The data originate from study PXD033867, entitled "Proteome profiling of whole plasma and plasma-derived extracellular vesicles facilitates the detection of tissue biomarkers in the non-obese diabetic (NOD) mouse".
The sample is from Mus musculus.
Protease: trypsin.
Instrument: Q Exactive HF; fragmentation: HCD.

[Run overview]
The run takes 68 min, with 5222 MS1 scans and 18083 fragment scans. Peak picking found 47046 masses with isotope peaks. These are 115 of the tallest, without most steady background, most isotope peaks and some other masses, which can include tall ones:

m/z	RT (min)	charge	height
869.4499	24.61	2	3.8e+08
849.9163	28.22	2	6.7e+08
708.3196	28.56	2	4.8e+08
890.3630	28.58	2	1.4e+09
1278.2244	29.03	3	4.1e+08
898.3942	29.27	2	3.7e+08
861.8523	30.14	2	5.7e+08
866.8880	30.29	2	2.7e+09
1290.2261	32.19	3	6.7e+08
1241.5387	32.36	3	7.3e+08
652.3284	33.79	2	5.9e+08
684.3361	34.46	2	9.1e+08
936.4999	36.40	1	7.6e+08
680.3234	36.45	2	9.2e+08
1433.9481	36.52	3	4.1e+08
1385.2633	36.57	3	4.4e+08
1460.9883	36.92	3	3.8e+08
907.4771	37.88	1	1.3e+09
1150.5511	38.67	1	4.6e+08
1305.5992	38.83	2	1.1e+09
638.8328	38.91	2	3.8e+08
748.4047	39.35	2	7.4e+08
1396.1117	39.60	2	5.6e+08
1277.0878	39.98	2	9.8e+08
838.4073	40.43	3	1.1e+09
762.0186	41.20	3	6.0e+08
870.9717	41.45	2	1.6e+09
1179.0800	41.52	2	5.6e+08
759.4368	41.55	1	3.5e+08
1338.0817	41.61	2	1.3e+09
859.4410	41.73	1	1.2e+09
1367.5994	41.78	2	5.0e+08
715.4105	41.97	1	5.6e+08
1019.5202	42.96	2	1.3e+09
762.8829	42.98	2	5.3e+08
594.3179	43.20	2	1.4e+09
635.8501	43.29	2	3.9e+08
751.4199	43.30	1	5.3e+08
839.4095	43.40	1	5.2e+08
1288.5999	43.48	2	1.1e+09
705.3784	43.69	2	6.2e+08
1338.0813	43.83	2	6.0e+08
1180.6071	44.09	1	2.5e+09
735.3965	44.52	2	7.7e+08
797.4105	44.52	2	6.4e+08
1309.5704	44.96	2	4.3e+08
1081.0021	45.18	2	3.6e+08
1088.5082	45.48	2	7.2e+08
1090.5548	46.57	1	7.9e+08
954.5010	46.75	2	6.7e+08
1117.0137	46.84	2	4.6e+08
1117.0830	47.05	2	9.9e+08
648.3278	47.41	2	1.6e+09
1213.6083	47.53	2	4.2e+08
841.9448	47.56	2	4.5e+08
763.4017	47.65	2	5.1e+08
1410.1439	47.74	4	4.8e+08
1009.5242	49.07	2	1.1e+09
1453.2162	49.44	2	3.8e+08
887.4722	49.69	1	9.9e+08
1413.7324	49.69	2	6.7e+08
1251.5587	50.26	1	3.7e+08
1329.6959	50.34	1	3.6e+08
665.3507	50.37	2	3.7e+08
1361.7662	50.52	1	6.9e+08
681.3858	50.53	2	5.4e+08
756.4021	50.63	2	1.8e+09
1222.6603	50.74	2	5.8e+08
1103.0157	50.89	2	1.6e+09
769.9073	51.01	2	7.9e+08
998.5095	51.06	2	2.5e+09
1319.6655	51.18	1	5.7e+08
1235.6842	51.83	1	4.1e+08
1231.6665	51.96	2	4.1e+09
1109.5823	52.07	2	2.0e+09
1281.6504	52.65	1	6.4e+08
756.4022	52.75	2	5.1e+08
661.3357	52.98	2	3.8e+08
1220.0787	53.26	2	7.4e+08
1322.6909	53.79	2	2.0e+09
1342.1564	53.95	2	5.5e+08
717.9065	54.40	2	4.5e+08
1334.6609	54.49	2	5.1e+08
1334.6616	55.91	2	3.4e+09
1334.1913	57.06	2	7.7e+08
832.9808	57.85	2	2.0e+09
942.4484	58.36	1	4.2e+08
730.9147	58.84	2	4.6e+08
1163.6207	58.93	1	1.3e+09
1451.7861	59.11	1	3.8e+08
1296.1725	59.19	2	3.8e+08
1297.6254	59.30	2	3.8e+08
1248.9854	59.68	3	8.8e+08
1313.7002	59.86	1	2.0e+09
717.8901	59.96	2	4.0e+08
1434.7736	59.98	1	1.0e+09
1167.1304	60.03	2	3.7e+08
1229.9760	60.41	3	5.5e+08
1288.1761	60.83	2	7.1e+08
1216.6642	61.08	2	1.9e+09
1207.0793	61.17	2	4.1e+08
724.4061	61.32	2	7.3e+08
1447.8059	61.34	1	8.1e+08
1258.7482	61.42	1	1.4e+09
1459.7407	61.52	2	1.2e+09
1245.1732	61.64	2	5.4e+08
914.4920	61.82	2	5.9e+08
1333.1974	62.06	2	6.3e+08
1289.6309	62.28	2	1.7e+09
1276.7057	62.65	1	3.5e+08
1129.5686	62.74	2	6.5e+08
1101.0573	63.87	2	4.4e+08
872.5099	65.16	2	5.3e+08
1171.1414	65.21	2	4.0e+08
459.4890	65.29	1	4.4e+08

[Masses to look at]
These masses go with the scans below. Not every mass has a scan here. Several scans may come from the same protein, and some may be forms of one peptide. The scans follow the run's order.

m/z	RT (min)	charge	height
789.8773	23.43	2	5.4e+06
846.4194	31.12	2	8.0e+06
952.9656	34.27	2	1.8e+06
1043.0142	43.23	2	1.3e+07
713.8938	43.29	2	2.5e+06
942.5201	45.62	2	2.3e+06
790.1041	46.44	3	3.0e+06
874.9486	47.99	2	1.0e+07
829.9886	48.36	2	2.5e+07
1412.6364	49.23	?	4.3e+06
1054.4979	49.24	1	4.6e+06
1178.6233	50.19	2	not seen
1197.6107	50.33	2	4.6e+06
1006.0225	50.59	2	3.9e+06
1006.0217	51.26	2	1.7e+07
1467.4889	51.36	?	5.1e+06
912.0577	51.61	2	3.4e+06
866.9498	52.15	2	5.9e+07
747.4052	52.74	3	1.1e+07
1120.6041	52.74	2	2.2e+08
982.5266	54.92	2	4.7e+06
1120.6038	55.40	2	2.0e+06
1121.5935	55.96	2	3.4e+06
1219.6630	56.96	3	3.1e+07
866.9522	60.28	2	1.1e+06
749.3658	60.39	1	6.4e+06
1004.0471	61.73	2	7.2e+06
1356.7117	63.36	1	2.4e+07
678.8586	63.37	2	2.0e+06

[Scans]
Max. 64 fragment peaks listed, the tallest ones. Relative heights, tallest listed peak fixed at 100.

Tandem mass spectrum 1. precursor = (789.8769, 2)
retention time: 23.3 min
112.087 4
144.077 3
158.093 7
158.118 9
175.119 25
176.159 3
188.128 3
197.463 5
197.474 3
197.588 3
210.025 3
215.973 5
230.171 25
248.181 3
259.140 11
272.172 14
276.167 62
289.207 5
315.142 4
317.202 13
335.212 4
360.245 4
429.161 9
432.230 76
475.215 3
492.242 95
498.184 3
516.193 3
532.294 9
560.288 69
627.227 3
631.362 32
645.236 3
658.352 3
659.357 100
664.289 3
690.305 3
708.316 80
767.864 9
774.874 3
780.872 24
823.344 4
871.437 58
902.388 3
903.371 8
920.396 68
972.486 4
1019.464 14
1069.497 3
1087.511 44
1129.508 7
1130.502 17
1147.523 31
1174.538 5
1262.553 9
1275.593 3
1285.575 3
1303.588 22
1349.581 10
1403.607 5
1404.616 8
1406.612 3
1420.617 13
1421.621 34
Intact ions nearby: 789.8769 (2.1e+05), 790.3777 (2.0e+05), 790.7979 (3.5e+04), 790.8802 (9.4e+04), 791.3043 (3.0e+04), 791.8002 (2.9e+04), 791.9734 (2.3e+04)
Peaks accounted for:
112.087: imm R-NH3
158.093: y1-NH3
175.119: y1
230.171: whole tag
259.140: y2-NH3
276.167: y2
289.207: a1
317.202: b1
429.161: int(PDTD)
432.230: b2
475.215: y4-NH3
492.242: y4
516.193: int(PDTDS)
532.294: a3
560.288: b3
631.362: a4
645.236: int(PDTDSE)
659.357: b4
690.305: y6-H2O
708.316: y6
780.872: precursor-H2O(2+)
823.344: y7
871.437: b6
902.388: y8-H2O
903.371: y8-NH3
920.396: y8
972.486: b7
1019.464: y9
1069.497: b8-H2O
1087.511: b8
1129.508: y10-H2O
1130.502: y10-NH3
1147.523: y10
1174.538: b9
1262.553: y11
1275.593: a10
1285.575: b10-H2O
1303.588: b10
Best candidate: [TMT6plex]-SDQVPDTDSETR
Reliability: 99%
From: Complement C3 (C3, P01027)

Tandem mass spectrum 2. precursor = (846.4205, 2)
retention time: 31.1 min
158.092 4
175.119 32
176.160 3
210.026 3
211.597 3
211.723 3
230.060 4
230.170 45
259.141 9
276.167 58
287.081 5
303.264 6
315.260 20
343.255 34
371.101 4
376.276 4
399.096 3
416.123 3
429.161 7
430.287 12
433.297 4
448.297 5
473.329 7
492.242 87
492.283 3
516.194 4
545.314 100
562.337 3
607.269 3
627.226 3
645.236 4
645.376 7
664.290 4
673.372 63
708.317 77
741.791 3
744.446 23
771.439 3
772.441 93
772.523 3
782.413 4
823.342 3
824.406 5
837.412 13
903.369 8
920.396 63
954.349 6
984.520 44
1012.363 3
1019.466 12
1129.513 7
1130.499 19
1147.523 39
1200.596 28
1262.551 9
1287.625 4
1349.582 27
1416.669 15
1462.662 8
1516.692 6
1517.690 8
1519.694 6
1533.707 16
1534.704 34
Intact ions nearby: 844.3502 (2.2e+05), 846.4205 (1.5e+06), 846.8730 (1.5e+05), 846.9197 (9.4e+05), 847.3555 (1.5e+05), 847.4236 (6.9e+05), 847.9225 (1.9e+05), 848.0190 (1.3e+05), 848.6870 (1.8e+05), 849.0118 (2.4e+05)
Compared with scan 1, this peptide measures about 113.09 Da heavier. Shared peaks include scan 1's y2, y4, y6, y7, y8, y9, y10 and y11. Shifted by that mass: scan 1's b1 to 430.287 (b2 here), b2 to 545.314 (b3 here), b3 to 673.372 (b4 here), b4 to 772.441 (b5 here), b6 to 984.520 (b7 here).
Peaks accounted for:
158.092: y1-NH3
175.119: y1
230.170: whole tag
259.141: y2-NH3
276.167: y2
315.260: a1
343.255: b1
429.161: int(PDTD)
430.287: b2
492.242: y4
516.194: int(PDTDS)
545.314: b3
607.269: y5
645.236: int(PDTDSE)
645.376: a4
673.372: b4
708.317: y6
744.446: a5
772.441: b5
823.342: y7
837.412: precursor-H2O(2+)
903.369: y8-NH3
920.396: y8
984.520: b7
1019.466: y9
1129.513: y10-H2O
1130.499: y10-NH3
1147.523: y10
1200.596: b9
1262.551: y11
1287.625: b10
1349.582: y12
1416.669: b11
Best candidate: [TMT6plex]-LSDQVPDTDSETR
Reliability: 99%
From: Complement C3 (C3, P01027)

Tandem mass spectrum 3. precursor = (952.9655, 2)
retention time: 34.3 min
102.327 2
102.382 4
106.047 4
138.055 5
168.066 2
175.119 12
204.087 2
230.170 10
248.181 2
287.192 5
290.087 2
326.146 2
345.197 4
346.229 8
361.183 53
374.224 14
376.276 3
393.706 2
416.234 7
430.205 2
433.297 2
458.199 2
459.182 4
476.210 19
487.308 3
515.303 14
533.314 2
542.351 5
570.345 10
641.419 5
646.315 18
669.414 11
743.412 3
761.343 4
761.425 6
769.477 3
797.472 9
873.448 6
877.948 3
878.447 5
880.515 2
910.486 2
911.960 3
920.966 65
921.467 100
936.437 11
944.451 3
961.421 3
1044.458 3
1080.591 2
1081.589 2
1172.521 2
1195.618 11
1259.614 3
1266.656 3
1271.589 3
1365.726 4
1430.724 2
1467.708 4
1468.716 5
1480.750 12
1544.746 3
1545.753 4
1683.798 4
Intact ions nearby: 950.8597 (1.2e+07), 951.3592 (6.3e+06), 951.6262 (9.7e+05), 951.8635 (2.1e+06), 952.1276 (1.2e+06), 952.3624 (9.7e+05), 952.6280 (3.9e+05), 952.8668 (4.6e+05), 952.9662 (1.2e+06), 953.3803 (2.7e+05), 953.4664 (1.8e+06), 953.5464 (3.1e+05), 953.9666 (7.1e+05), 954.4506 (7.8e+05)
Peaks accounted for:
175.119: y1
230.170: whole tag
287.192: b1
346.229: a2
361.183: y3
374.224: b2
458.199: y4-H2O
459.182: y4-NH3
476.210: y4
542.351: a4
570.345: b4
641.419: a5
646.315: y6
669.414: b5
761.343: y7
769.477: a6
797.472: b6
880.515: b7-CH4SO
920.966: precursor-CH4SO(2+)
921.467: precursor-CH4SO(2+) isotope
944.451: precursor-NH3(2+)
961.421: y9
1044.458: y10-CH4SO
1080.591: b9-CH4SO
1081.589: b9-CH4SO isotope
1172.521: y11-CH4SO
1195.618: b10-CH4SO
1259.614: b10
1266.656: b11-CH4SO
1271.589: y12-CH4SO
1365.726: b12-CH4SO
1467.708: y14-CH4SO
1468.716: y14-CH4SO isotope
1480.750: b13-CH4SO
1544.746: b13
1545.753: b13 isotope
Best candidate: [TMT6plex]-GSPVVQM[Oxidation]AEDAVDGER
Reliability: 99%
From: Complement C3 (C3, P01027)

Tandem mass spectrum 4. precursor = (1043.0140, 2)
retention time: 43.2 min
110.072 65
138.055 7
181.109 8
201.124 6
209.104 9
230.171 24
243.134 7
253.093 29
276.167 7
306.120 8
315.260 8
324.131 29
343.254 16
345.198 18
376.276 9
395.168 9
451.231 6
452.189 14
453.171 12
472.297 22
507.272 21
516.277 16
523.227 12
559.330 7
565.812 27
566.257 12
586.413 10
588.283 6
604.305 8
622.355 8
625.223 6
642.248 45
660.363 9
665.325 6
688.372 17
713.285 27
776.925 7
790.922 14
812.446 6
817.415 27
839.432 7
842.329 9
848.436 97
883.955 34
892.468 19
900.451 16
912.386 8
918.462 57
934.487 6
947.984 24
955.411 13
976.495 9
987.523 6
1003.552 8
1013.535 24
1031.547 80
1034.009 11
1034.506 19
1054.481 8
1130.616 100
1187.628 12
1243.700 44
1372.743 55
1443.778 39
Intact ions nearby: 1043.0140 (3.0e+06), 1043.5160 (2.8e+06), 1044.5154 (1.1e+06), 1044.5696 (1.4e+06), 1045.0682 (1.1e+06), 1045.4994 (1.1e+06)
Peaks accounted for:
110.072: imm H
181.109: int(AH-CO)
209.104: int(AH)
230.171: whole tag
243.134: int(LE)
253.093: int(HD)
315.260: a1
324.131: int(AHD)
343.254: b1
395.168: int(AHDA)
451.231: int(LEAH)
452.189: int(HDAQ)
453.171: int(EAHD)
472.297: b2
559.330: b3
625.223: y6-NH3
642.248: y6
688.372: b4
713.285: y7
790.922: b12(2+)
817.415: b5
839.432: b13-H2O(2+)
842.329: y8
848.436: b13(2+)
883.955: b14(2+)
900.451: b6-H2O
918.462: b6
947.984: b15(2+)
955.411: y9
976.495: b16(2+)
1003.552: a7
1013.535: b7-H2O
1031.547: b7
1034.009: precursor-H2O(2+)
1034.506: precursor-NH3(2+)
1054.481: y10
1130.616: b8
1243.700: b9
1372.743: b10
1443.778: b11
Best candidate: [TMT6plex]-LESEETIVLEAHDAQGD
Reliability: 99%
From: Complement C3 (C3, P01027)

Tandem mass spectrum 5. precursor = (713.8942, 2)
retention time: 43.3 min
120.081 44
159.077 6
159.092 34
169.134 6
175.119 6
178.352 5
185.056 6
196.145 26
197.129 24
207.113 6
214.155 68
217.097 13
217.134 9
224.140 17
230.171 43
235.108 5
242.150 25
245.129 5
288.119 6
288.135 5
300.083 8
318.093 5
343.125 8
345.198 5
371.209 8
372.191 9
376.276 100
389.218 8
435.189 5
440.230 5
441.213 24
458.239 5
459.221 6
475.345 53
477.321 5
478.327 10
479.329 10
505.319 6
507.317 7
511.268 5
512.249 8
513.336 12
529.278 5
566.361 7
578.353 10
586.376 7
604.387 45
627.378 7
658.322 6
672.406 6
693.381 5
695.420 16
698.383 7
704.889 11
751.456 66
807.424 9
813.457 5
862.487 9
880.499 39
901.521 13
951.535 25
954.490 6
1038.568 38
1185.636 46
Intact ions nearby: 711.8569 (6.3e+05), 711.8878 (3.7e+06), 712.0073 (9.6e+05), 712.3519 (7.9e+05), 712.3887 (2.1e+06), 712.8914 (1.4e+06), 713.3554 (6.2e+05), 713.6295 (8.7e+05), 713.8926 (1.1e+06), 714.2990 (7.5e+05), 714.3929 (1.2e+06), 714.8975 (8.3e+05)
Peaks accounted for:
120.081: imm F
159.077: int(SA)
207.113: int(FS-CO)
214.155: a2
217.097: int(FS-H2O)
224.140: b2-H2O
230.171: whole tag
235.108: int(FS)
242.150: b2
288.119: int(SAE)
371.209: b3-H2O
372.191: b3-NH3
376.276: y1
389.218: b3
435.189: int(FSAE)
458.239: b4-H2O
459.221: b4-NH3
475.345: y2
529.278: b5-H2O
586.376: y3-H2O
604.387: y3
658.322: b6-H2O
704.889: precursor-H2O(2+)
751.456: y4
862.487: y5-H2O
880.499: y5
951.535: y6
1038.568: y7
1185.636: y8
Best candidate: QIFSAEFEVK[TMT6plex]
Reliability: 99%
From: Complement C3 (C3, P01027)

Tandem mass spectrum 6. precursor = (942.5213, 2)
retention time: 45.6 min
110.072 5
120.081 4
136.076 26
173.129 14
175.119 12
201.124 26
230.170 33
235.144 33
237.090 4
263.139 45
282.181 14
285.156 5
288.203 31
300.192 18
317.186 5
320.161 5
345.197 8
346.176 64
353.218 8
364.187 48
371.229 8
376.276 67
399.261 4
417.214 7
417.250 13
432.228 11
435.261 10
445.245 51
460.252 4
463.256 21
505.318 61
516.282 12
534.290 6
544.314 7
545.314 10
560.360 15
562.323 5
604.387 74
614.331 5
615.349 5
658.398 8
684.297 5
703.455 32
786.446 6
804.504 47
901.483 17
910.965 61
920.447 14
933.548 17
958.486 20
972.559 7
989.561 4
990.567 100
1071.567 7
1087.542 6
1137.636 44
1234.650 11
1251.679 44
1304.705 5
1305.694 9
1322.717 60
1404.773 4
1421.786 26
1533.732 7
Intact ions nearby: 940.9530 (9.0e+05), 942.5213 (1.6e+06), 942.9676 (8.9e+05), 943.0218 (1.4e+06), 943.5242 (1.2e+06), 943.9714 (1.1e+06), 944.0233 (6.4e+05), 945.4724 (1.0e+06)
Peaks accounted for:
120.081: imm F
136.076: imm Y
173.129: int(VT-CO)
201.124: int(VT)
230.170: whole tag
235.144: a2
263.139: b2
282.181: int(VTV-H2O)
285.156: int(VAN)
300.192: int(VTV)
346.176: b3-H2O
364.187: b3
371.229: int(TVVA)
376.276: y1
399.261: int(VTVV)
435.261: a4
445.245: b4-H2O
463.256: b4
505.318: y2
544.314: b5-H2O
562.323: b5
604.387: y3
615.349: b6-H2O
703.455: y4
804.504: y5
933.548: y6
972.559: y7-H2O
990.567: y7
1137.636: y8
1234.650: y9-NH3
1251.679: y9
1304.705: y10-H2O
1305.694: y10-NH3
1322.717: y10
1421.786: y11
Best candidate: YVTVVANFGETVVEK[TMT6plex]
Reliability: 99%
From: Complement C3 (C3, P01027)

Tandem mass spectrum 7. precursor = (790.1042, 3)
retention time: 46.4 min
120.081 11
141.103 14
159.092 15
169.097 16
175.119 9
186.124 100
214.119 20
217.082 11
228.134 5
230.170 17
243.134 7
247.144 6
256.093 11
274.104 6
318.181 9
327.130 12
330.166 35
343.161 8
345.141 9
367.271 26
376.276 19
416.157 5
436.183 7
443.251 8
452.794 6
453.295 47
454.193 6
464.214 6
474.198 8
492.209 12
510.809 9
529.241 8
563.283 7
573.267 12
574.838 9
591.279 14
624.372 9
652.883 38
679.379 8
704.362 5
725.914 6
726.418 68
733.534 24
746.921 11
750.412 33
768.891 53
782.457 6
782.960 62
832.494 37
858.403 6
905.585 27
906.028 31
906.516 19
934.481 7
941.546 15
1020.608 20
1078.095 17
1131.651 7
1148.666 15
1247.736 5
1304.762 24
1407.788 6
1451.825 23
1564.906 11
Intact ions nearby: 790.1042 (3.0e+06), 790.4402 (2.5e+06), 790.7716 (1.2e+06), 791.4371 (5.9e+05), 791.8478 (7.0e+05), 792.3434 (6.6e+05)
Peaks accounted for:
120.081: imm F
186.124: a2
214.119: b2
228.134: int(VQ)
230.170: whole tag
247.144: int(FV)
256.093: int(DGT-H2O)
274.104: int(DGT)
318.181: int(AFV)
343.161: int(VQD)
345.141: int(DGTA)
367.271: y2(2+)
376.276: y1
453.295: y4(2+)
510.809: y5(2+)
574.838: y6(2+)
624.372: y7(2+)
652.883: y8(2+)
726.418: y9(2+)
733.534: y2
782.960: y10(2+)
832.494: y11(2+)
905.585: y4
906.028: y12(2+)
941.546: y13(2+)
1020.608: y5
1078.095: y16(2+)
1131.651: y6-NH3
1148.666: y6
1247.736: y7
1304.762: y8
1451.825: y9
1564.906: y10
Best candidate: NVDGTAFVIFGVQDGDK[TMT6plex]K[TMT6plex]
Reliability: 99%
From: Complement C3 (C3, P01027)

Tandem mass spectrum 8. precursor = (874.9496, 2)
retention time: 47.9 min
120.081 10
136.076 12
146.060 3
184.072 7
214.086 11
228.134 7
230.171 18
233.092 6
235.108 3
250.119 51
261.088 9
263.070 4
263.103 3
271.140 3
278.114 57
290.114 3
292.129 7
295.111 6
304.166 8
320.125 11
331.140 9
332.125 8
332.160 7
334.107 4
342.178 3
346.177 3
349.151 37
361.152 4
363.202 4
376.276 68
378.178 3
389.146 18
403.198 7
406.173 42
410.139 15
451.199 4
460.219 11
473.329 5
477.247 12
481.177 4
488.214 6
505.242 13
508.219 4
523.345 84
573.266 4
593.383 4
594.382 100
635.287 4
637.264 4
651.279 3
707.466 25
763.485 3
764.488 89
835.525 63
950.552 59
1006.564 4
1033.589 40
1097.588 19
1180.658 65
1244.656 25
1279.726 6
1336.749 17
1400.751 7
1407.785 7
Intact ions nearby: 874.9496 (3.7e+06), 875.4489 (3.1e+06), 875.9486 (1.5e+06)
Peaks accounted for:
120.081: imm F
136.076: imm Y
228.134: int(AGV)
230.171: whole tag
235.108: int(YA)
250.119: a2
261.088: b2-NH3
263.070: int(M[Oxidation]D)
278.114: b2
292.129: int(YAG)
295.111: int(FM[Oxidation])
304.166: int(GVF)
331.140: b3-H2O
332.125: b3-NH3
334.107: int(M[Oxidation]DA)
349.151: b3
376.276: y1
378.178: a4
389.146: b4-NH3
406.173: b4
410.139: int(FM[Oxidation]D)
451.199: int(GVFM[Oxidation])
477.247: a5
481.177: int(FM[Oxidation]DA)
488.214: b5-NH3
505.242: b5
523.345: y2
594.382: y3
635.287: b6-NH3
707.466: y4
764.488: y5
835.525: y6
950.552: y7
1033.589: y8-CH4SO
1097.588: y8
1180.658: y9-CH4SO
1244.656: y9
1279.726: y10-CH4SO
1336.749: y11-CH4SO
1400.751: y11
1407.785: y12-CH4SO
Best candidate: NYAGVFM[Oxidation]DAGLAFK[TMT6plex]
Reliability: 99%
From: Complement C3 (C3, P01027)

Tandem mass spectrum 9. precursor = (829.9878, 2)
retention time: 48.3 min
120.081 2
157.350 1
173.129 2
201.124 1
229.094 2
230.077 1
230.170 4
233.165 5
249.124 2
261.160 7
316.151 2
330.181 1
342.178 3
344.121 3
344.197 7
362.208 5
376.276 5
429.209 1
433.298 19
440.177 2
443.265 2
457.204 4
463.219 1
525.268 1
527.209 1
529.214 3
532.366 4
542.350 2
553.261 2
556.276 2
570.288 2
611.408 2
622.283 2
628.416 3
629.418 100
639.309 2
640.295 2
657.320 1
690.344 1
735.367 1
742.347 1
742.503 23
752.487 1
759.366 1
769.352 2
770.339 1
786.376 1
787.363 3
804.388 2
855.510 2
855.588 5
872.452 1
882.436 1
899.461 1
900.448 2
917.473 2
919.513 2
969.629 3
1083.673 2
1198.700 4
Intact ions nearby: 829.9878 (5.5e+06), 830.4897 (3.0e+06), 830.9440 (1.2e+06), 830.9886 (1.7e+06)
Peaks accounted for:
120.081: imm F
173.129: int(TV-CO)
201.124: int(TV)
229.094: int(NN)
230.077: int(DN)
230.170: whole tag
233.165: a2
249.124: int(FT)
261.160: b2
316.151: int(TVD)
342.178: int(NNL)
344.121: int(DNN)
344.197: b3-H2O
362.208: b3
376.276: y1
433.298: y2
443.265: b4-H2O
457.204: int(DNNL)
463.219: int(FTVD)
532.366: y3
611.408: y4-H2O
629.418: y4
690.344: b6
742.503: y5
786.376: b7-H2O
787.363: b7-NH3
804.388: b7
855.588: y6
899.461: b8-H2O
900.448: b8-NH3
917.473: b8
969.629: y7
1083.673: y8
1198.700: y9
Best candidate: IFTVDNNLLPVGK[TMT6plex]
Reliability: 99%
From: Complement C3 (C3, P01027)

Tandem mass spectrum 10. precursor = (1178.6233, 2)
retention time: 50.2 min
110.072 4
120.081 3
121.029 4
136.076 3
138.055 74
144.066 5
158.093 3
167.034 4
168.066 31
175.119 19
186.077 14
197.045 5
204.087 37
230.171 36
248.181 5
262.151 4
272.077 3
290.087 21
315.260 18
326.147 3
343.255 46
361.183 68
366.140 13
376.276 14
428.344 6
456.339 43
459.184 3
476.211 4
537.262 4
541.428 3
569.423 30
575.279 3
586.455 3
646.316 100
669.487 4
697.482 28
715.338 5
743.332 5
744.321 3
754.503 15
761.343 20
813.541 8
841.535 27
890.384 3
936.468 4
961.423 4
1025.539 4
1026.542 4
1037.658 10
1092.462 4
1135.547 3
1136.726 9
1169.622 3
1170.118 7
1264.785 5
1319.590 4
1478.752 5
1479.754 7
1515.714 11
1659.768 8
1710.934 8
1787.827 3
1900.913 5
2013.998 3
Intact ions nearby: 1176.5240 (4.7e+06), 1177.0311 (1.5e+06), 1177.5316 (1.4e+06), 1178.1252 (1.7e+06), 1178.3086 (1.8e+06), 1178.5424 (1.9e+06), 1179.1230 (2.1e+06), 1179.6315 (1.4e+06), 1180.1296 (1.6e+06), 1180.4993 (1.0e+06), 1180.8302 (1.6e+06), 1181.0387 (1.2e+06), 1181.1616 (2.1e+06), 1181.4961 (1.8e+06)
Compared with scan 3, this peptide measures about 451.32 Da heavier. Recurring here: that scan's y1, y3, y4, y6, y7 and y9. Shifted by that mass: scan 3's b10 to 1710.934 (b14 here).
Peaks accounted for:
158.093: y1-NH3
175.119: y1
230.171: whole tag
315.260: a1
343.255: b1
361.183: y3
428.344: a2
456.339: b2
459.184: y4-NH3
476.211: y4
541.428: a3
569.423: b3
575.279: y5
646.316: y6
669.487: a4
697.482: b4
743.332: y7-H2O
744.321: y7-NH3
754.503: b5
761.343: y7
813.541: a6
841.535: b6
890.384: y8
961.423: y9
1037.658: b8
1092.462: y10
1136.726: b9
1169.622: precursor-H2O(2+)
1170.118: precursor-NH3(2+)
1264.785: b10
1319.590: y12
1515.714: y14
1659.768: y16
1710.934: b14
1787.827: y17
1900.913: y18
2013.998: y19
Best candidate: [TMT6plex]-IILQGSPVVQMAEDAVDGER
Reliability: 99%
From: Complement C3 (C3, P01027)

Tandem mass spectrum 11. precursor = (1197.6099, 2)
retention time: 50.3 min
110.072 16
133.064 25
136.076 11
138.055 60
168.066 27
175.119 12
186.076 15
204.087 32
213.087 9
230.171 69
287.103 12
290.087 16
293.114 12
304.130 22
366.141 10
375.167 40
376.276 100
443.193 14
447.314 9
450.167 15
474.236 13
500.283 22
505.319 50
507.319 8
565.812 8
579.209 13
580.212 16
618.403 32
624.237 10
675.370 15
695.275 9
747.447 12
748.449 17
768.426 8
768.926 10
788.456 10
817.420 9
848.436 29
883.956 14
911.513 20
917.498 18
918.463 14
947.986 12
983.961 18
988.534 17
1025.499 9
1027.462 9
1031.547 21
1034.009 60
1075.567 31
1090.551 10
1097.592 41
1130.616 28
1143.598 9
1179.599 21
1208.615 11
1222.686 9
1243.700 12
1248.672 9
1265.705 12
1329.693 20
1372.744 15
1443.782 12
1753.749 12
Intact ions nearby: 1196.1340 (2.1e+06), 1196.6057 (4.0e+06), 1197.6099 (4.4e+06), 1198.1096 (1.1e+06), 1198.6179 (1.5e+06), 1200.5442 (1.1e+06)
Against scan 4, the neutral mass is about 309.19 Da heavier. Shared peaks include scan 4's b7, b8, b9, b10, b11, b13(2+), b14(2+) and b15(2+).
Peaks accounted for:
110.072: imm H
230.171: whole tag
817.420: b5
848.436: b13(2+)
883.956: b14(2+)
918.463: b6
947.986: b15(2+)
1025.499: b17-NH3(2+)
1031.547: b7
1034.009: b17(2+)
1090.551: b18(2+)
1130.616: b8
1243.700: b9
1372.744: b10
1443.782: b11
Best candidate: [TMT6plex]-LESEETIVLEAHDAQGDIPV
Reliability: 90%
From: Complement C3 (C3, P01027)

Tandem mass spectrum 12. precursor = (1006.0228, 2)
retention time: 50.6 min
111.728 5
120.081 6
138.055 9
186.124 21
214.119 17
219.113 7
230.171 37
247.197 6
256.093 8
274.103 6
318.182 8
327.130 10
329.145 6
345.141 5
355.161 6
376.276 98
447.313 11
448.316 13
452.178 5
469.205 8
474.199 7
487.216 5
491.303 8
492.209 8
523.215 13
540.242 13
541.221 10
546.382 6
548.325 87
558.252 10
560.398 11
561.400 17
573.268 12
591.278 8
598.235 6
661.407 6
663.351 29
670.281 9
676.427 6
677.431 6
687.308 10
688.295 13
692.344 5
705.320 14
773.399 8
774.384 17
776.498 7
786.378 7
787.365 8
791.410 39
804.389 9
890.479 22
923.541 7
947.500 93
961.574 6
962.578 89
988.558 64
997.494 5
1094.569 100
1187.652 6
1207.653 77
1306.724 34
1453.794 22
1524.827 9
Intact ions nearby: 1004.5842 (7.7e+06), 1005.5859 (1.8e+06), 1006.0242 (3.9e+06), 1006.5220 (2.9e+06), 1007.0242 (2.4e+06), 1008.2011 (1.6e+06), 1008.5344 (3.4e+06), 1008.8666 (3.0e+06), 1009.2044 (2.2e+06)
Compared with scan 7, the neutral mass is about 357.26 Da lighter. Shared peaks include scan 7's b2 and y1. Shifted by that mass: that scan's y4 to 548.325 (y3 here), y5 to 663.351 (y4 here), y6 to 791.410 (y5 here), y7 to 890.479 (y6 here), y8 to 947.500 (y7 here).
Peaks accounted for:
120.081: imm F
186.124: a2
214.119: b2
219.113: int(AF)
230.171: whole tag
256.093: int(DGT-H2O)
274.103: int(DGT)
318.182: int(AFV)
329.145: b3
345.141: int(DGTA)
376.276: y1
469.205: b5-H2O
487.216: b5
491.303: y2
540.242: b6-H2O
541.221: b6-NH3
548.325: y3
558.252: b6
663.351: y4
687.308: b7-H2O
688.295: b7-NH3
705.320: b7
773.399: y5-H2O
774.384: y5-NH3
786.378: b8-H2O
787.365: b8-NH3
791.410: y5
804.389: b8
890.479: y6
947.500: y7
1094.569: y8
1207.653: y9
1306.724: y10
1453.794: y11
1524.827: y12
Best candidate: NVDGTAFVIFGVQDGDK[TMT6plex]
Reliability: 99%
From: Complement C3 (C3, P01027)

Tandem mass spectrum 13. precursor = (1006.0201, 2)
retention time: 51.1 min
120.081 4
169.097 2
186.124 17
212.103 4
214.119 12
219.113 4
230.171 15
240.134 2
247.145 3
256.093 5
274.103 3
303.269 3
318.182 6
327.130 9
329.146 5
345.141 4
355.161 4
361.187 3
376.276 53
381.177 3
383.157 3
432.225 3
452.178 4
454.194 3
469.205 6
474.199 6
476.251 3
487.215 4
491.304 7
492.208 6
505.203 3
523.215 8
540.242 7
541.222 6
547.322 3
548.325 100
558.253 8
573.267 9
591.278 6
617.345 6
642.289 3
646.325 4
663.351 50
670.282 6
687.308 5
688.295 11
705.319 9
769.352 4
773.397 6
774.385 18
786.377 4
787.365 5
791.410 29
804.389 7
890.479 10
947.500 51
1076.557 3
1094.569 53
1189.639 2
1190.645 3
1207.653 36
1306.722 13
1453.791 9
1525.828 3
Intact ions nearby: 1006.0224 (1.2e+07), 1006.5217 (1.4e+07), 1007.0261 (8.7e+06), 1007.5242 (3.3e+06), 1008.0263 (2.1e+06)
The same precursor as scan 12. Shared peaks include that scan's y4, y5, y6, y7, y8, y9, y10 and y11.
Peaks accounted for:
120.081: imm F
186.124: a2
214.119: b2
219.113: int(AF)
230.171: whole tag
247.145: int(FV)
256.093: int(DGT-H2O)
274.103: int(DGT)
318.182: int(AFV)
329.146: b3
345.141: int(DGTA)
376.276: y1
432.225: int(FGVQ)
469.205: b5-H2O
487.215: b5
491.304: y2
540.242: b6-H2O
541.222: b6-NH3
548.325: y3
558.253: b6
646.325: y4-NH3
663.351: y4
687.308: b7-H2O
688.295: b7-NH3
705.319: b7
773.397: y5-H2O
774.385: y5-NH3
786.377: b8-H2O
787.365: b8-NH3
791.410: y5
804.389: b8
890.479: y6
947.500: y7
1076.557: y8-H2O
1094.569: y8
1189.639: y9-H2O
1190.645: y9-H2O isotope
1207.653: y9
1306.722: y10
1453.791: y11
Best candidate: NVDGTAFVIFGVQDGDK[TMT6plex]
Reliability: 99%
From: Complement C3 (C3, P01027)

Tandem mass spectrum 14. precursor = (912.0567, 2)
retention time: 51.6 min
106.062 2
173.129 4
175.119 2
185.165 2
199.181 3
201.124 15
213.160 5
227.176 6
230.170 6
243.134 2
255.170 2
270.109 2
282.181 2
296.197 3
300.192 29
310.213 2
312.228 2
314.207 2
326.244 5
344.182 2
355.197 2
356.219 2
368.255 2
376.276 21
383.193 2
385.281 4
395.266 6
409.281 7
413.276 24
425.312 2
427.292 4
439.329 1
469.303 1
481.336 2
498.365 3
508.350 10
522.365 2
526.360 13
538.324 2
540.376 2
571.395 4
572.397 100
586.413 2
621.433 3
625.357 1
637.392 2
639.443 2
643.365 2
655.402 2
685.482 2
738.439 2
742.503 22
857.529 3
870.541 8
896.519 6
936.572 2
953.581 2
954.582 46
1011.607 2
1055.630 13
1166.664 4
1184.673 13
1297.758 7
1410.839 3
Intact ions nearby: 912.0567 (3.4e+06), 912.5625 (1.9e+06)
Peaks accounted for:
173.129: a2
185.165: int(VI-CO)
199.181: int(IL-CO)
201.124: b2
213.160: int(VI)
227.176: int(IL)
230.170: whole tag
243.134: int(IE)
270.109: int(PDG)
282.181: b3-H2O
300.192: b3
310.213: int(IPV)
312.228: int(VVI)
326.244: int(VIL)
344.182: int(IET)
356.219: int(LIE)
376.276: y1
383.193: int(PDGI)
385.281: a4
395.266: b4-H2O
413.276: b4
425.312: int(VVIL)
439.329: int(VILI)
469.303: int(ILIE)
498.365: a5
508.350: b5-H2O
526.360: b5
572.397: y3
621.433: b6-H2O
639.443: b6
685.482: y4
742.503: y5
857.529: y6
936.572: y7-H2O
954.582: y7
1055.630: y8
1166.664: y9-H2O
1184.673: y9
1297.758: y10
1410.839: y11
Best candidate: TVVILIETPDGIPVK[TMT6plex]
Reliability: 99%
From: Complement C3 (C3, P01027)

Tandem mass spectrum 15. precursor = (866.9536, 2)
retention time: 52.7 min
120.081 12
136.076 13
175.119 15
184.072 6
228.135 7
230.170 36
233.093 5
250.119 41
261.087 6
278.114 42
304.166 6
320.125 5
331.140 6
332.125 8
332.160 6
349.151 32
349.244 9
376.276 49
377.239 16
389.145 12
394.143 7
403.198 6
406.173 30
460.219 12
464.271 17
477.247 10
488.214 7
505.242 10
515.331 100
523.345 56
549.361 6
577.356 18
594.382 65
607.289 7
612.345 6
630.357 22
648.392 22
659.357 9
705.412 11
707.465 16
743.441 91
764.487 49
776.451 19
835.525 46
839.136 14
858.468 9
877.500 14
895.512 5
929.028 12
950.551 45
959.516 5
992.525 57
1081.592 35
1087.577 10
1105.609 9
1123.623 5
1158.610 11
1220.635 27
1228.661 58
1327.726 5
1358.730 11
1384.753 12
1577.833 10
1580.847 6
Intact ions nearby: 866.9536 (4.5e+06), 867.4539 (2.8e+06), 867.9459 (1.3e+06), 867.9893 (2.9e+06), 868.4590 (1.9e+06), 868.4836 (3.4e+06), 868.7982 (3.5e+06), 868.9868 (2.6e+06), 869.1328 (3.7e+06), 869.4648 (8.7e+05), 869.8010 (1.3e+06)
Against scan 8, the neutral mass is about 15.99 Da lighter. Shared peaks include scan 8's b5, y1, y2, y3, y4, y5, y6 and y7. Shifted by that mass: that scan's y8 to 1081.592, y9 to 1228.661, y11 to 1384.753.
Peaks accounted for:
120.081: imm F
136.076: imm Y
228.135: int(AGV)
230.170: whole tag
250.119: a2
261.087: b2-NH3
278.114: b2
304.166: int(GVF)
331.140: b3-H2O
332.125: b3-NH3
349.151: b3
376.276: y1
389.145: b4-NH3
394.143: int(FMD)
406.173: b4
477.247: a5
488.214: b5-NH3
505.242: b5
523.345: y2
577.356: y3-NH3
594.382: y3
707.465: y4
764.487: y5
835.525: y6
950.551: y7
1081.592: y8
1228.661: y9
1327.726: y10
1384.753: y11
Best candidate: NYAGVFMDAGLAFK[TMT6plex]
Reliability: 99%
From: Complement C3 (C3, P01027)

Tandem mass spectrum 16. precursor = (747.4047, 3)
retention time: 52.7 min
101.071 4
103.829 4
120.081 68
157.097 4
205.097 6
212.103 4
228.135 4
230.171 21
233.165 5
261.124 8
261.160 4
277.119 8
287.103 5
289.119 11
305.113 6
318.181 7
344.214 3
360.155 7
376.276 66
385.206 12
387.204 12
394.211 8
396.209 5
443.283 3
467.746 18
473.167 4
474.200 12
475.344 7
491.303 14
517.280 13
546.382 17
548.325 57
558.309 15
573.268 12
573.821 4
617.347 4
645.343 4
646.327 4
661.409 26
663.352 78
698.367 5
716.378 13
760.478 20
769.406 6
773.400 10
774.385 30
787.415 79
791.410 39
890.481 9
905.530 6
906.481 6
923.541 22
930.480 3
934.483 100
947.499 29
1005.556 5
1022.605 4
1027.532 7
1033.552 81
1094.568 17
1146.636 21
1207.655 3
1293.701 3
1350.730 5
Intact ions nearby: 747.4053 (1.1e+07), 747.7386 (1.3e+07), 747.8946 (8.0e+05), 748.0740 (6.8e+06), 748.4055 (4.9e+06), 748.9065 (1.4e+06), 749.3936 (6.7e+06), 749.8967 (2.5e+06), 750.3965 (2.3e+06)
Relative to scan 12, the neutral mass is about 229.16 Da heavier. The peaks in common include that scan's y2, y3, y4, y5, y6, y7, y8 and y9. Shifted by that mass: scan 12's b2 to 443.283, b3 to 558.309, b5 to 716.378, b6 to 787.415, b7 to 934.483.
Peaks accounted for:
101.071: imm Q
120.081: imm F
157.097: int(GV)
205.097: int(FG)
228.135: int(VQ)
230.171: whole tag
233.165: int(IF-CO)
261.160: int(IF)
318.181: int(AFV)
344.214: b1
376.276: y1
387.204: y5-H2O(2+)
396.209: y5(2+)
443.283: b2
491.303: y2
548.325: y3
558.309: b3
645.343: y4-H2O
646.327: y4-NH3
663.352: y4
698.367: b5-H2O
716.378: b5
769.406: b6-H2O
773.400: y5-H2O
774.385: y5-NH3
787.415: b6
791.410: y5
890.481: y6
930.480: y7-NH3
934.483: b7
947.499: y7
1005.556: a8
1033.552: b8
1094.568: y8
1146.636: b9
1207.655: y9
1293.701: b10
1350.730: b11
Best candidate: [TMT6plex]-NVDGTAFVIFGVQDGDK[TMT6plex]
Reliability: 99%
From: Complement C3 (C3, P01027)

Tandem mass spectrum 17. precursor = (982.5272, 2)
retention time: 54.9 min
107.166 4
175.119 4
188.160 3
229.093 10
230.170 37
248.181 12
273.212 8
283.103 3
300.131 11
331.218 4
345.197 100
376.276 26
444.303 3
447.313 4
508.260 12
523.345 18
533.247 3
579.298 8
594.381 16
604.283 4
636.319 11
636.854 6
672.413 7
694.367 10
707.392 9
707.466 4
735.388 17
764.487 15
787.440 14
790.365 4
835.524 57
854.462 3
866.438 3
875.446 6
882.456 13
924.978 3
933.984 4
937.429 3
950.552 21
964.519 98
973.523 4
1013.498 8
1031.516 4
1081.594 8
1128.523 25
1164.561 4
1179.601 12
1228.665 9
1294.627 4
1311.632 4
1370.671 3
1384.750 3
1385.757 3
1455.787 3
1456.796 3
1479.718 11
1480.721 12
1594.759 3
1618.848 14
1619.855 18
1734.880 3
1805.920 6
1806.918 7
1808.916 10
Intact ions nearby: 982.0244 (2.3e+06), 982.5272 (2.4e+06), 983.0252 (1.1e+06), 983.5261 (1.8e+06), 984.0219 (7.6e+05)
Peaks accounted for:
230.170: whole tag
345.197: b1
376.276: y1
508.260: b2
523.345: y2
579.298: b3
594.381: y3
636.319: b4
707.392: a5
707.466: y4
735.388: b5
764.487: y5
835.524: y6
854.462: a6
882.456: b6
950.552: y7
1013.498: b7
1081.594: y8
1128.523: b8
1228.665: y9
1384.750: y11
1385.757: y11 isotope
1455.787: y12
1456.796: y12 isotope
1618.848: y13
1619.855: y13 isotope
Best candidate: [TMT6plex]-N[Deamidated]YAGVFMDAGLAFK[TMT6plex] with an M+1 precursor
Reliability: 90%
From: Complement C3 (C3, P01027)

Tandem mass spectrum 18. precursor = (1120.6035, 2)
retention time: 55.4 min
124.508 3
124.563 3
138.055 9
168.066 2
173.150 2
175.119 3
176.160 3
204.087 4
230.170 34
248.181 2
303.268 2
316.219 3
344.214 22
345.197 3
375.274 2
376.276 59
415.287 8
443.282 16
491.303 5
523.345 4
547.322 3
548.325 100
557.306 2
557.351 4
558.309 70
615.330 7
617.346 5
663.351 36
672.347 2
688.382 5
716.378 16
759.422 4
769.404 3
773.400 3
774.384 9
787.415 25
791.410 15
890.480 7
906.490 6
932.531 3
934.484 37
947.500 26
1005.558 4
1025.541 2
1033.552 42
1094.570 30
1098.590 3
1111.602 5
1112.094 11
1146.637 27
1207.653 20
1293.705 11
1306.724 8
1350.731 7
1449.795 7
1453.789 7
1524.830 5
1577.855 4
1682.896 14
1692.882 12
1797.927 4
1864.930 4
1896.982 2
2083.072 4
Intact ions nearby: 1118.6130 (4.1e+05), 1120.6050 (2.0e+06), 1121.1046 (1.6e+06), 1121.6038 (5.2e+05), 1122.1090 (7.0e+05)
Same neutral mass as scan 16, at another charge, but 3 min later. The peaks in common include scan 16's y2, y3, y4, y5, y6, y7, y8 and y9.
Peaks accounted for:
230.170: whole tag
316.219: a1
344.214: b1
376.276: y1
415.287: a2
443.282: b2
491.303: y2
548.325: y3
558.309: b3
615.330: b4
663.351: y4
688.382: a5
716.378: b5
759.422: a6
769.404: b6-H2O
773.400: y5-H2O
774.384: y5-NH3
787.415: b6
791.410: y5
890.480: y6
906.490: a7
934.484: b7
947.500: y7
1005.558: a8
1033.552: b8
1094.570: y8
1111.602: precursor-H2O(2+)
1112.094: precursor-NH3(2+)
1146.637: b9
1207.653: y9
1293.705: b10
1306.724: y10
1350.731: b11
1449.795: b12
1453.789: y11
1524.830: y12
1577.855: b13
1682.896: y14
1692.882: b14
1797.927: y15
1864.930: b16
1896.982: y16
Best candidate: [TMT6plex]-NVDGTAFVIFGVQDGDK[TMT6plex]
Reliability: 99%
From: Complement C3 (C3, P01027)

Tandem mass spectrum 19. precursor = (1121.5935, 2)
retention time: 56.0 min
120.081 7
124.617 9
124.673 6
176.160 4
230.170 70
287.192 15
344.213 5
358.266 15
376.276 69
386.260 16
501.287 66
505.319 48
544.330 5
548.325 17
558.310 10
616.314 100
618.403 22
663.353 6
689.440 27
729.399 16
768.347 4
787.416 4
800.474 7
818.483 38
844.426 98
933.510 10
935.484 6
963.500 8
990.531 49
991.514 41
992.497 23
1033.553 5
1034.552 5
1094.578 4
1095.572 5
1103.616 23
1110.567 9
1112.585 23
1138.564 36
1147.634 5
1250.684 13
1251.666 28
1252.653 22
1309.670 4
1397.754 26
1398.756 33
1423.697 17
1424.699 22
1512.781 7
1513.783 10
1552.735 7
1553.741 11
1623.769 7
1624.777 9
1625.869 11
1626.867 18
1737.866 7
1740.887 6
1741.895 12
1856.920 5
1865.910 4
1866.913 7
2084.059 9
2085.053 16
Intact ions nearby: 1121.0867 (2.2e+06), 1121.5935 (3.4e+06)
Peaks accounted for:
120.081: imm F
230.170: whole tag
287.192: b1
358.266: a2
376.276: y1
386.260: b2
501.287: b3
505.319: y2
616.314: b4
618.403: y3
689.440: y4
729.399: b5
800.474: y5-H2O
818.483: y5
844.426: b6
933.510: y6
990.531: y7
1103.616: y8
1110.567: a8
1112.585: precursor-NH3(2+)
1138.564: b8
1250.684: y9
1397.754: y10
1398.756: y10 isotope
1423.697: b11
1424.699: b11 isotope
1512.781: y11
1513.783: y11 isotope
1552.735: b12
1553.741: b12 isotope
1623.769: b13
1624.777: b13 isotope
1625.869: y12
1626.867: y12 isotope
1740.887: y13
1741.895: y13 isotope
1865.910: b15
1866.913: b15 isotope
Best candidate: [TMT6plex]-GVDDLDFFIGDEAIEK[TMT6plex] with an M+1 precursor
Reliability: 90%

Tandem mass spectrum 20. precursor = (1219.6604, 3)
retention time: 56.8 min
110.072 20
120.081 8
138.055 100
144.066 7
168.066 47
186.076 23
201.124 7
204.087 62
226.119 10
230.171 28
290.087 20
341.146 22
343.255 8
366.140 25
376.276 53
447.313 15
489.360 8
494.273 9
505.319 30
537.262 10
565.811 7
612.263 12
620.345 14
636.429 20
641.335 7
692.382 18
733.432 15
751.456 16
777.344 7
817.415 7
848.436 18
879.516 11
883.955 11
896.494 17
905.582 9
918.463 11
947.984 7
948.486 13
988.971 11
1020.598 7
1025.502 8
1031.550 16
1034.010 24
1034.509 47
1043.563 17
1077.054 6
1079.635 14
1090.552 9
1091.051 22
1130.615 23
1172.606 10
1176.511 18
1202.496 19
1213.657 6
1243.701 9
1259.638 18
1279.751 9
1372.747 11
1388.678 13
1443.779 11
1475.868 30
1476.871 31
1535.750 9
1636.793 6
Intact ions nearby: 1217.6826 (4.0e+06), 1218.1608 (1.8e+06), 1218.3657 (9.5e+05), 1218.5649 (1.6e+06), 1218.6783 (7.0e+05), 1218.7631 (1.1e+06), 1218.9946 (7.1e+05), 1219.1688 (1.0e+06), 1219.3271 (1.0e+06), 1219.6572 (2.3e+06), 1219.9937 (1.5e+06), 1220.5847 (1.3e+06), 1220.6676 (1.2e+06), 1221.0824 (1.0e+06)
Peaks accounted for:
110.072: imm H
120.081: imm F
230.171: whole tag
343.255: b1
376.276: y1
489.360: y2
636.429: y3
751.456: y4
817.415: b5
848.436: b13(2+)
879.516: y5
883.955: b14(2+)
918.463: b6
947.984: b15(2+)
948.486: b15(2+) isotope
1025.502: b17-NH3(2+)
1031.550: b7
1034.010: b17(2+)
1034.509: b17(2+) isotope
1079.635: y7
1090.552: b18(2+)
1091.051: b18(2+) isotope
1130.615: b8
1243.701: b9
1279.751: y9
1372.747: b10
1443.779: b11
1475.868: y11
1476.871: y11 isotope
Best candidate: [TMT6plex]-LESEETIVLEAHDAQGDIPVTVTVQDFLK[TMT6plex] with an M+2 precursor
Reliability: 99%
From: Complement C3 (C3, P01027)

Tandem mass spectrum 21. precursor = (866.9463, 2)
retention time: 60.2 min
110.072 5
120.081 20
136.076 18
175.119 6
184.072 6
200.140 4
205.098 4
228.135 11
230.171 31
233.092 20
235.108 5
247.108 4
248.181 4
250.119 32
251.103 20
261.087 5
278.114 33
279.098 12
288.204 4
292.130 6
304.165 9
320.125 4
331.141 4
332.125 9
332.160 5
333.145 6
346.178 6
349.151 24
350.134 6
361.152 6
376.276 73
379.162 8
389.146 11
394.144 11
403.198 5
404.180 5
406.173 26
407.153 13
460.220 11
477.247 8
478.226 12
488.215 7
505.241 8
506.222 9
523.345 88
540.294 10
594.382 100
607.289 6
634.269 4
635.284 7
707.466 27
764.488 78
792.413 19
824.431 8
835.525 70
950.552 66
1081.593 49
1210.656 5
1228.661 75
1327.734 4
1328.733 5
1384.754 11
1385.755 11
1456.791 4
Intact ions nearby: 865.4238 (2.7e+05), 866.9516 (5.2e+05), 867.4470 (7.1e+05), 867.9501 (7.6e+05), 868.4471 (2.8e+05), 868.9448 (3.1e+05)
Same precursor as scan 15, but 8 min later. The peaks in common include scan 15's y4, y5, y6, y7, y8, y9, y10 and y11.
Peaks accounted for:
120.081: imm F
136.076: imm Y
228.135: int(AGV)
230.171: whole tag
235.108: int(YA)
250.119: a2
261.087: b2-NH3
278.114: b2
292.130: int(YAG)
304.165: int(GVF)
331.141: b3-H2O
332.125: b3-NH3
349.151: b3
376.276: y1
389.146: b4-NH3
394.144: int(FMD)
406.173: b4
477.247: a5
488.215: b5-NH3
505.241: b5
523.345: y2
594.382: y3
635.284: b6-NH3
707.466: y4
764.488: y5
835.525: y6
950.552: y7
1081.593: y8
1210.656: y9-H2O
1228.661: y9
1327.734: y10
1328.733: y10 isotope
1384.754: y11
1385.755: y11 isotope
Best candidate: NYAGVFMDAGLAFK[TMT6plex]
Reliability: 90%
From: Complement C3 (C3, P01027)

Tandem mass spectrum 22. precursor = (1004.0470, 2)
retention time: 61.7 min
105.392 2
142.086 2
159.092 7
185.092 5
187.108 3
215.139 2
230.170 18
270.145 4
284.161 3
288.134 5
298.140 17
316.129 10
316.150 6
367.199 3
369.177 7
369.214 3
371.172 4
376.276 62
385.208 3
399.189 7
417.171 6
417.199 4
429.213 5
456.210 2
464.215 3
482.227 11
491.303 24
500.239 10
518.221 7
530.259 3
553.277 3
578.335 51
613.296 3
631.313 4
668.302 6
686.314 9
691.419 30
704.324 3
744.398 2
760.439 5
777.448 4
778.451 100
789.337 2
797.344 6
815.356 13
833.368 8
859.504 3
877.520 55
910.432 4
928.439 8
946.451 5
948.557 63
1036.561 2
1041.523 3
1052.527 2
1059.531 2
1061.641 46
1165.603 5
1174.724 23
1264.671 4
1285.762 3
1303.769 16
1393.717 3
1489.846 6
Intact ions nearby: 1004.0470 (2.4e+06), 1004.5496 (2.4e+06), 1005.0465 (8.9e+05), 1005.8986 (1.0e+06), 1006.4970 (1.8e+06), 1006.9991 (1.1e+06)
Peaks accounted for:
159.092: imm W
187.108: int(VS)
215.139: int(IT)
230.170: whole tag
288.134: int(TW)
298.140: b3-H2O
316.129: int(WE)
316.150: b3
376.276: y1
399.189: b4-H2O
417.199: b4
429.213: int(WEI)
491.303: y2
500.239: b5-H2O
518.221: int(TTWE)
530.259: int(TWEI)
578.335: y3
686.314: b6-H2O
691.419: y4
704.324: b6
760.439: y5-H2O
778.451: y5
815.356: b7-H2O
833.368: b7
859.504: y6-H2O
877.520: y6
928.439: b8-H2O
946.451: b8
948.557: y7
1041.523: b9-H2O
1059.531: b9
1061.641: y8
1174.724: y9
1285.762: y10-H2O
1303.769: y10
1489.846: y11
Best candidate: DSITTWEILAVSLSDK[TMT6plex]
Reliability: 99%
From: Complement C3 (C3, P01027)

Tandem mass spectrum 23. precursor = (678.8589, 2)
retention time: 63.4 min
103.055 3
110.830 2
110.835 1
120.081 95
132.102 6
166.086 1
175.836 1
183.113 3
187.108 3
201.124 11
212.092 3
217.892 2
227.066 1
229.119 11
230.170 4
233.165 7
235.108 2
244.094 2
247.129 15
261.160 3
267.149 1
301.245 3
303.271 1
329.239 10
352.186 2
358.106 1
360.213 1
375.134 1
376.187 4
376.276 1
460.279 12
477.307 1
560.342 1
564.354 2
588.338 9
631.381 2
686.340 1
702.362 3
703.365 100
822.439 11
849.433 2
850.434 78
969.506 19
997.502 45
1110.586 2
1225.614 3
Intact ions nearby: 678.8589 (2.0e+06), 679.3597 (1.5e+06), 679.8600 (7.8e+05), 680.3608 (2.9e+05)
Peaks accounted for:
120.081: imm F
132.102: y1
229.119: y2-H2O
230.170: whole tag
233.165: int(FI-CO)
244.094: int(QD)
247.129: y2
261.160: int(FI)
301.245: a1
329.239: b1
360.213: y3
375.134: int(MQD)
376.187: int(FID)
460.279: b2
560.342: a3
588.338: b3
686.340: b4-NH3
703.365: b4
822.439: a5
850.434: b5
969.506: a6
997.502: b6
1110.586: b7
1225.614: b8
Best candidate: [TMT6plex]-VMQDFFIDL
Reliability: 99%
From: Complement C3 (C3, P01027)

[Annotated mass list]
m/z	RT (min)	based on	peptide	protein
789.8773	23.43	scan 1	[TMT6plex]-SDQVPDTDSETR	C3
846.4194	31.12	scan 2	[TMT6plex]-LSDQVPDTDSETR	C3
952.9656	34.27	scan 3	[TMT6plex]-GSPVVQM[Oxidation]AEDAVDGER	C3
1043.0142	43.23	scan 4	[TMT6plex]-LESEETIVLEAHDAQGD	C3
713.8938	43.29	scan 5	QIFSAEFEVK[TMT6plex]	C3
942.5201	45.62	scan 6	YVTVVANFGETVVEK[TMT6plex]	C3
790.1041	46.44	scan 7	NVDGTAFVIFGVQDGDK[TMT6plex]K[TMT6plex]	C3
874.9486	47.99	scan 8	NYAGVFM[Oxidation]DAGLAFK[TMT6plex]	C3
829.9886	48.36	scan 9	IFTVDNNLLPVGK[TMT6plex]	C3
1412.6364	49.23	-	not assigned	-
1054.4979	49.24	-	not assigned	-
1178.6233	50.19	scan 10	[TMT6plex]-IILQGSPVVQMAEDAVDGER	C3
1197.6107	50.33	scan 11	[TMT6plex]-LESEETIVLEAHDAQGDIPV	C3
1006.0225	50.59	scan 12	NVDGTAFVIFGVQDGDK[TMT6plex]	C3
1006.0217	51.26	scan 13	NVDGTAFVIFGVQDGDK[TMT6plex]	C3
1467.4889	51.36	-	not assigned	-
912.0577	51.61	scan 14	TVVILIETPDGIPVK[TMT6plex]	C3
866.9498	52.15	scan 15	NYAGVFMDAGLAFK[TMT6plex]	C3
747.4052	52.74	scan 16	[TMT6plex]-NVDGTAFVIFGVQDGDK[TMT6plex]	C3
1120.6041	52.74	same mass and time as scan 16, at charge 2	[TMT6plex]-NVDGTAFVIFGVQDGDK[TMT6plex]	C3
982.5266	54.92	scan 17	[TMT6plex]-N[Deamidated]YAGVFMDAGLAFK[TMT6plex] with an M+1 precursor	C3
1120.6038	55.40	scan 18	[TMT6plex]-NVDGTAFVIFGVQDGDK[TMT6plex]	C3
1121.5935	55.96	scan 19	[TMT6plex]-GVDDLDFFIGDEAIEK[TMT6plex] with an M+1 precursor	-
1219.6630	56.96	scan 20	[TMT6plex]-LESEETIVLEAHDAQGDIPVTVTVQDFLK[TMT6plex] with an M+2 precursor	C3
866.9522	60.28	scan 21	NYAGVFMDAGLAFK[TMT6plex]	C3
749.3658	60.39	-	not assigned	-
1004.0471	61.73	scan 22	DSITTWEILAVSLSDK[TMT6plex]	C3
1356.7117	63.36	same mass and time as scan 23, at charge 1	[TMT6plex]-VMQDFFIDL	C3
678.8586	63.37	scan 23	[TMT6plex]-VMQDFFIDL	C3

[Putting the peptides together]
- Scans 1, 2, 3, 4, 5, 6, 7, 8, 9, 10, 11, 12, 13, 14, 15, 16, 17, 18, 20, 21, 22 and 23: 16 peptides of Complement C3 (C3, P01027). These scans cover residues 38-66, 106-120, 150-177, 217-226, 265-282, 633-646, 797-812, 825-833 and 967-999 of its 1663 residues.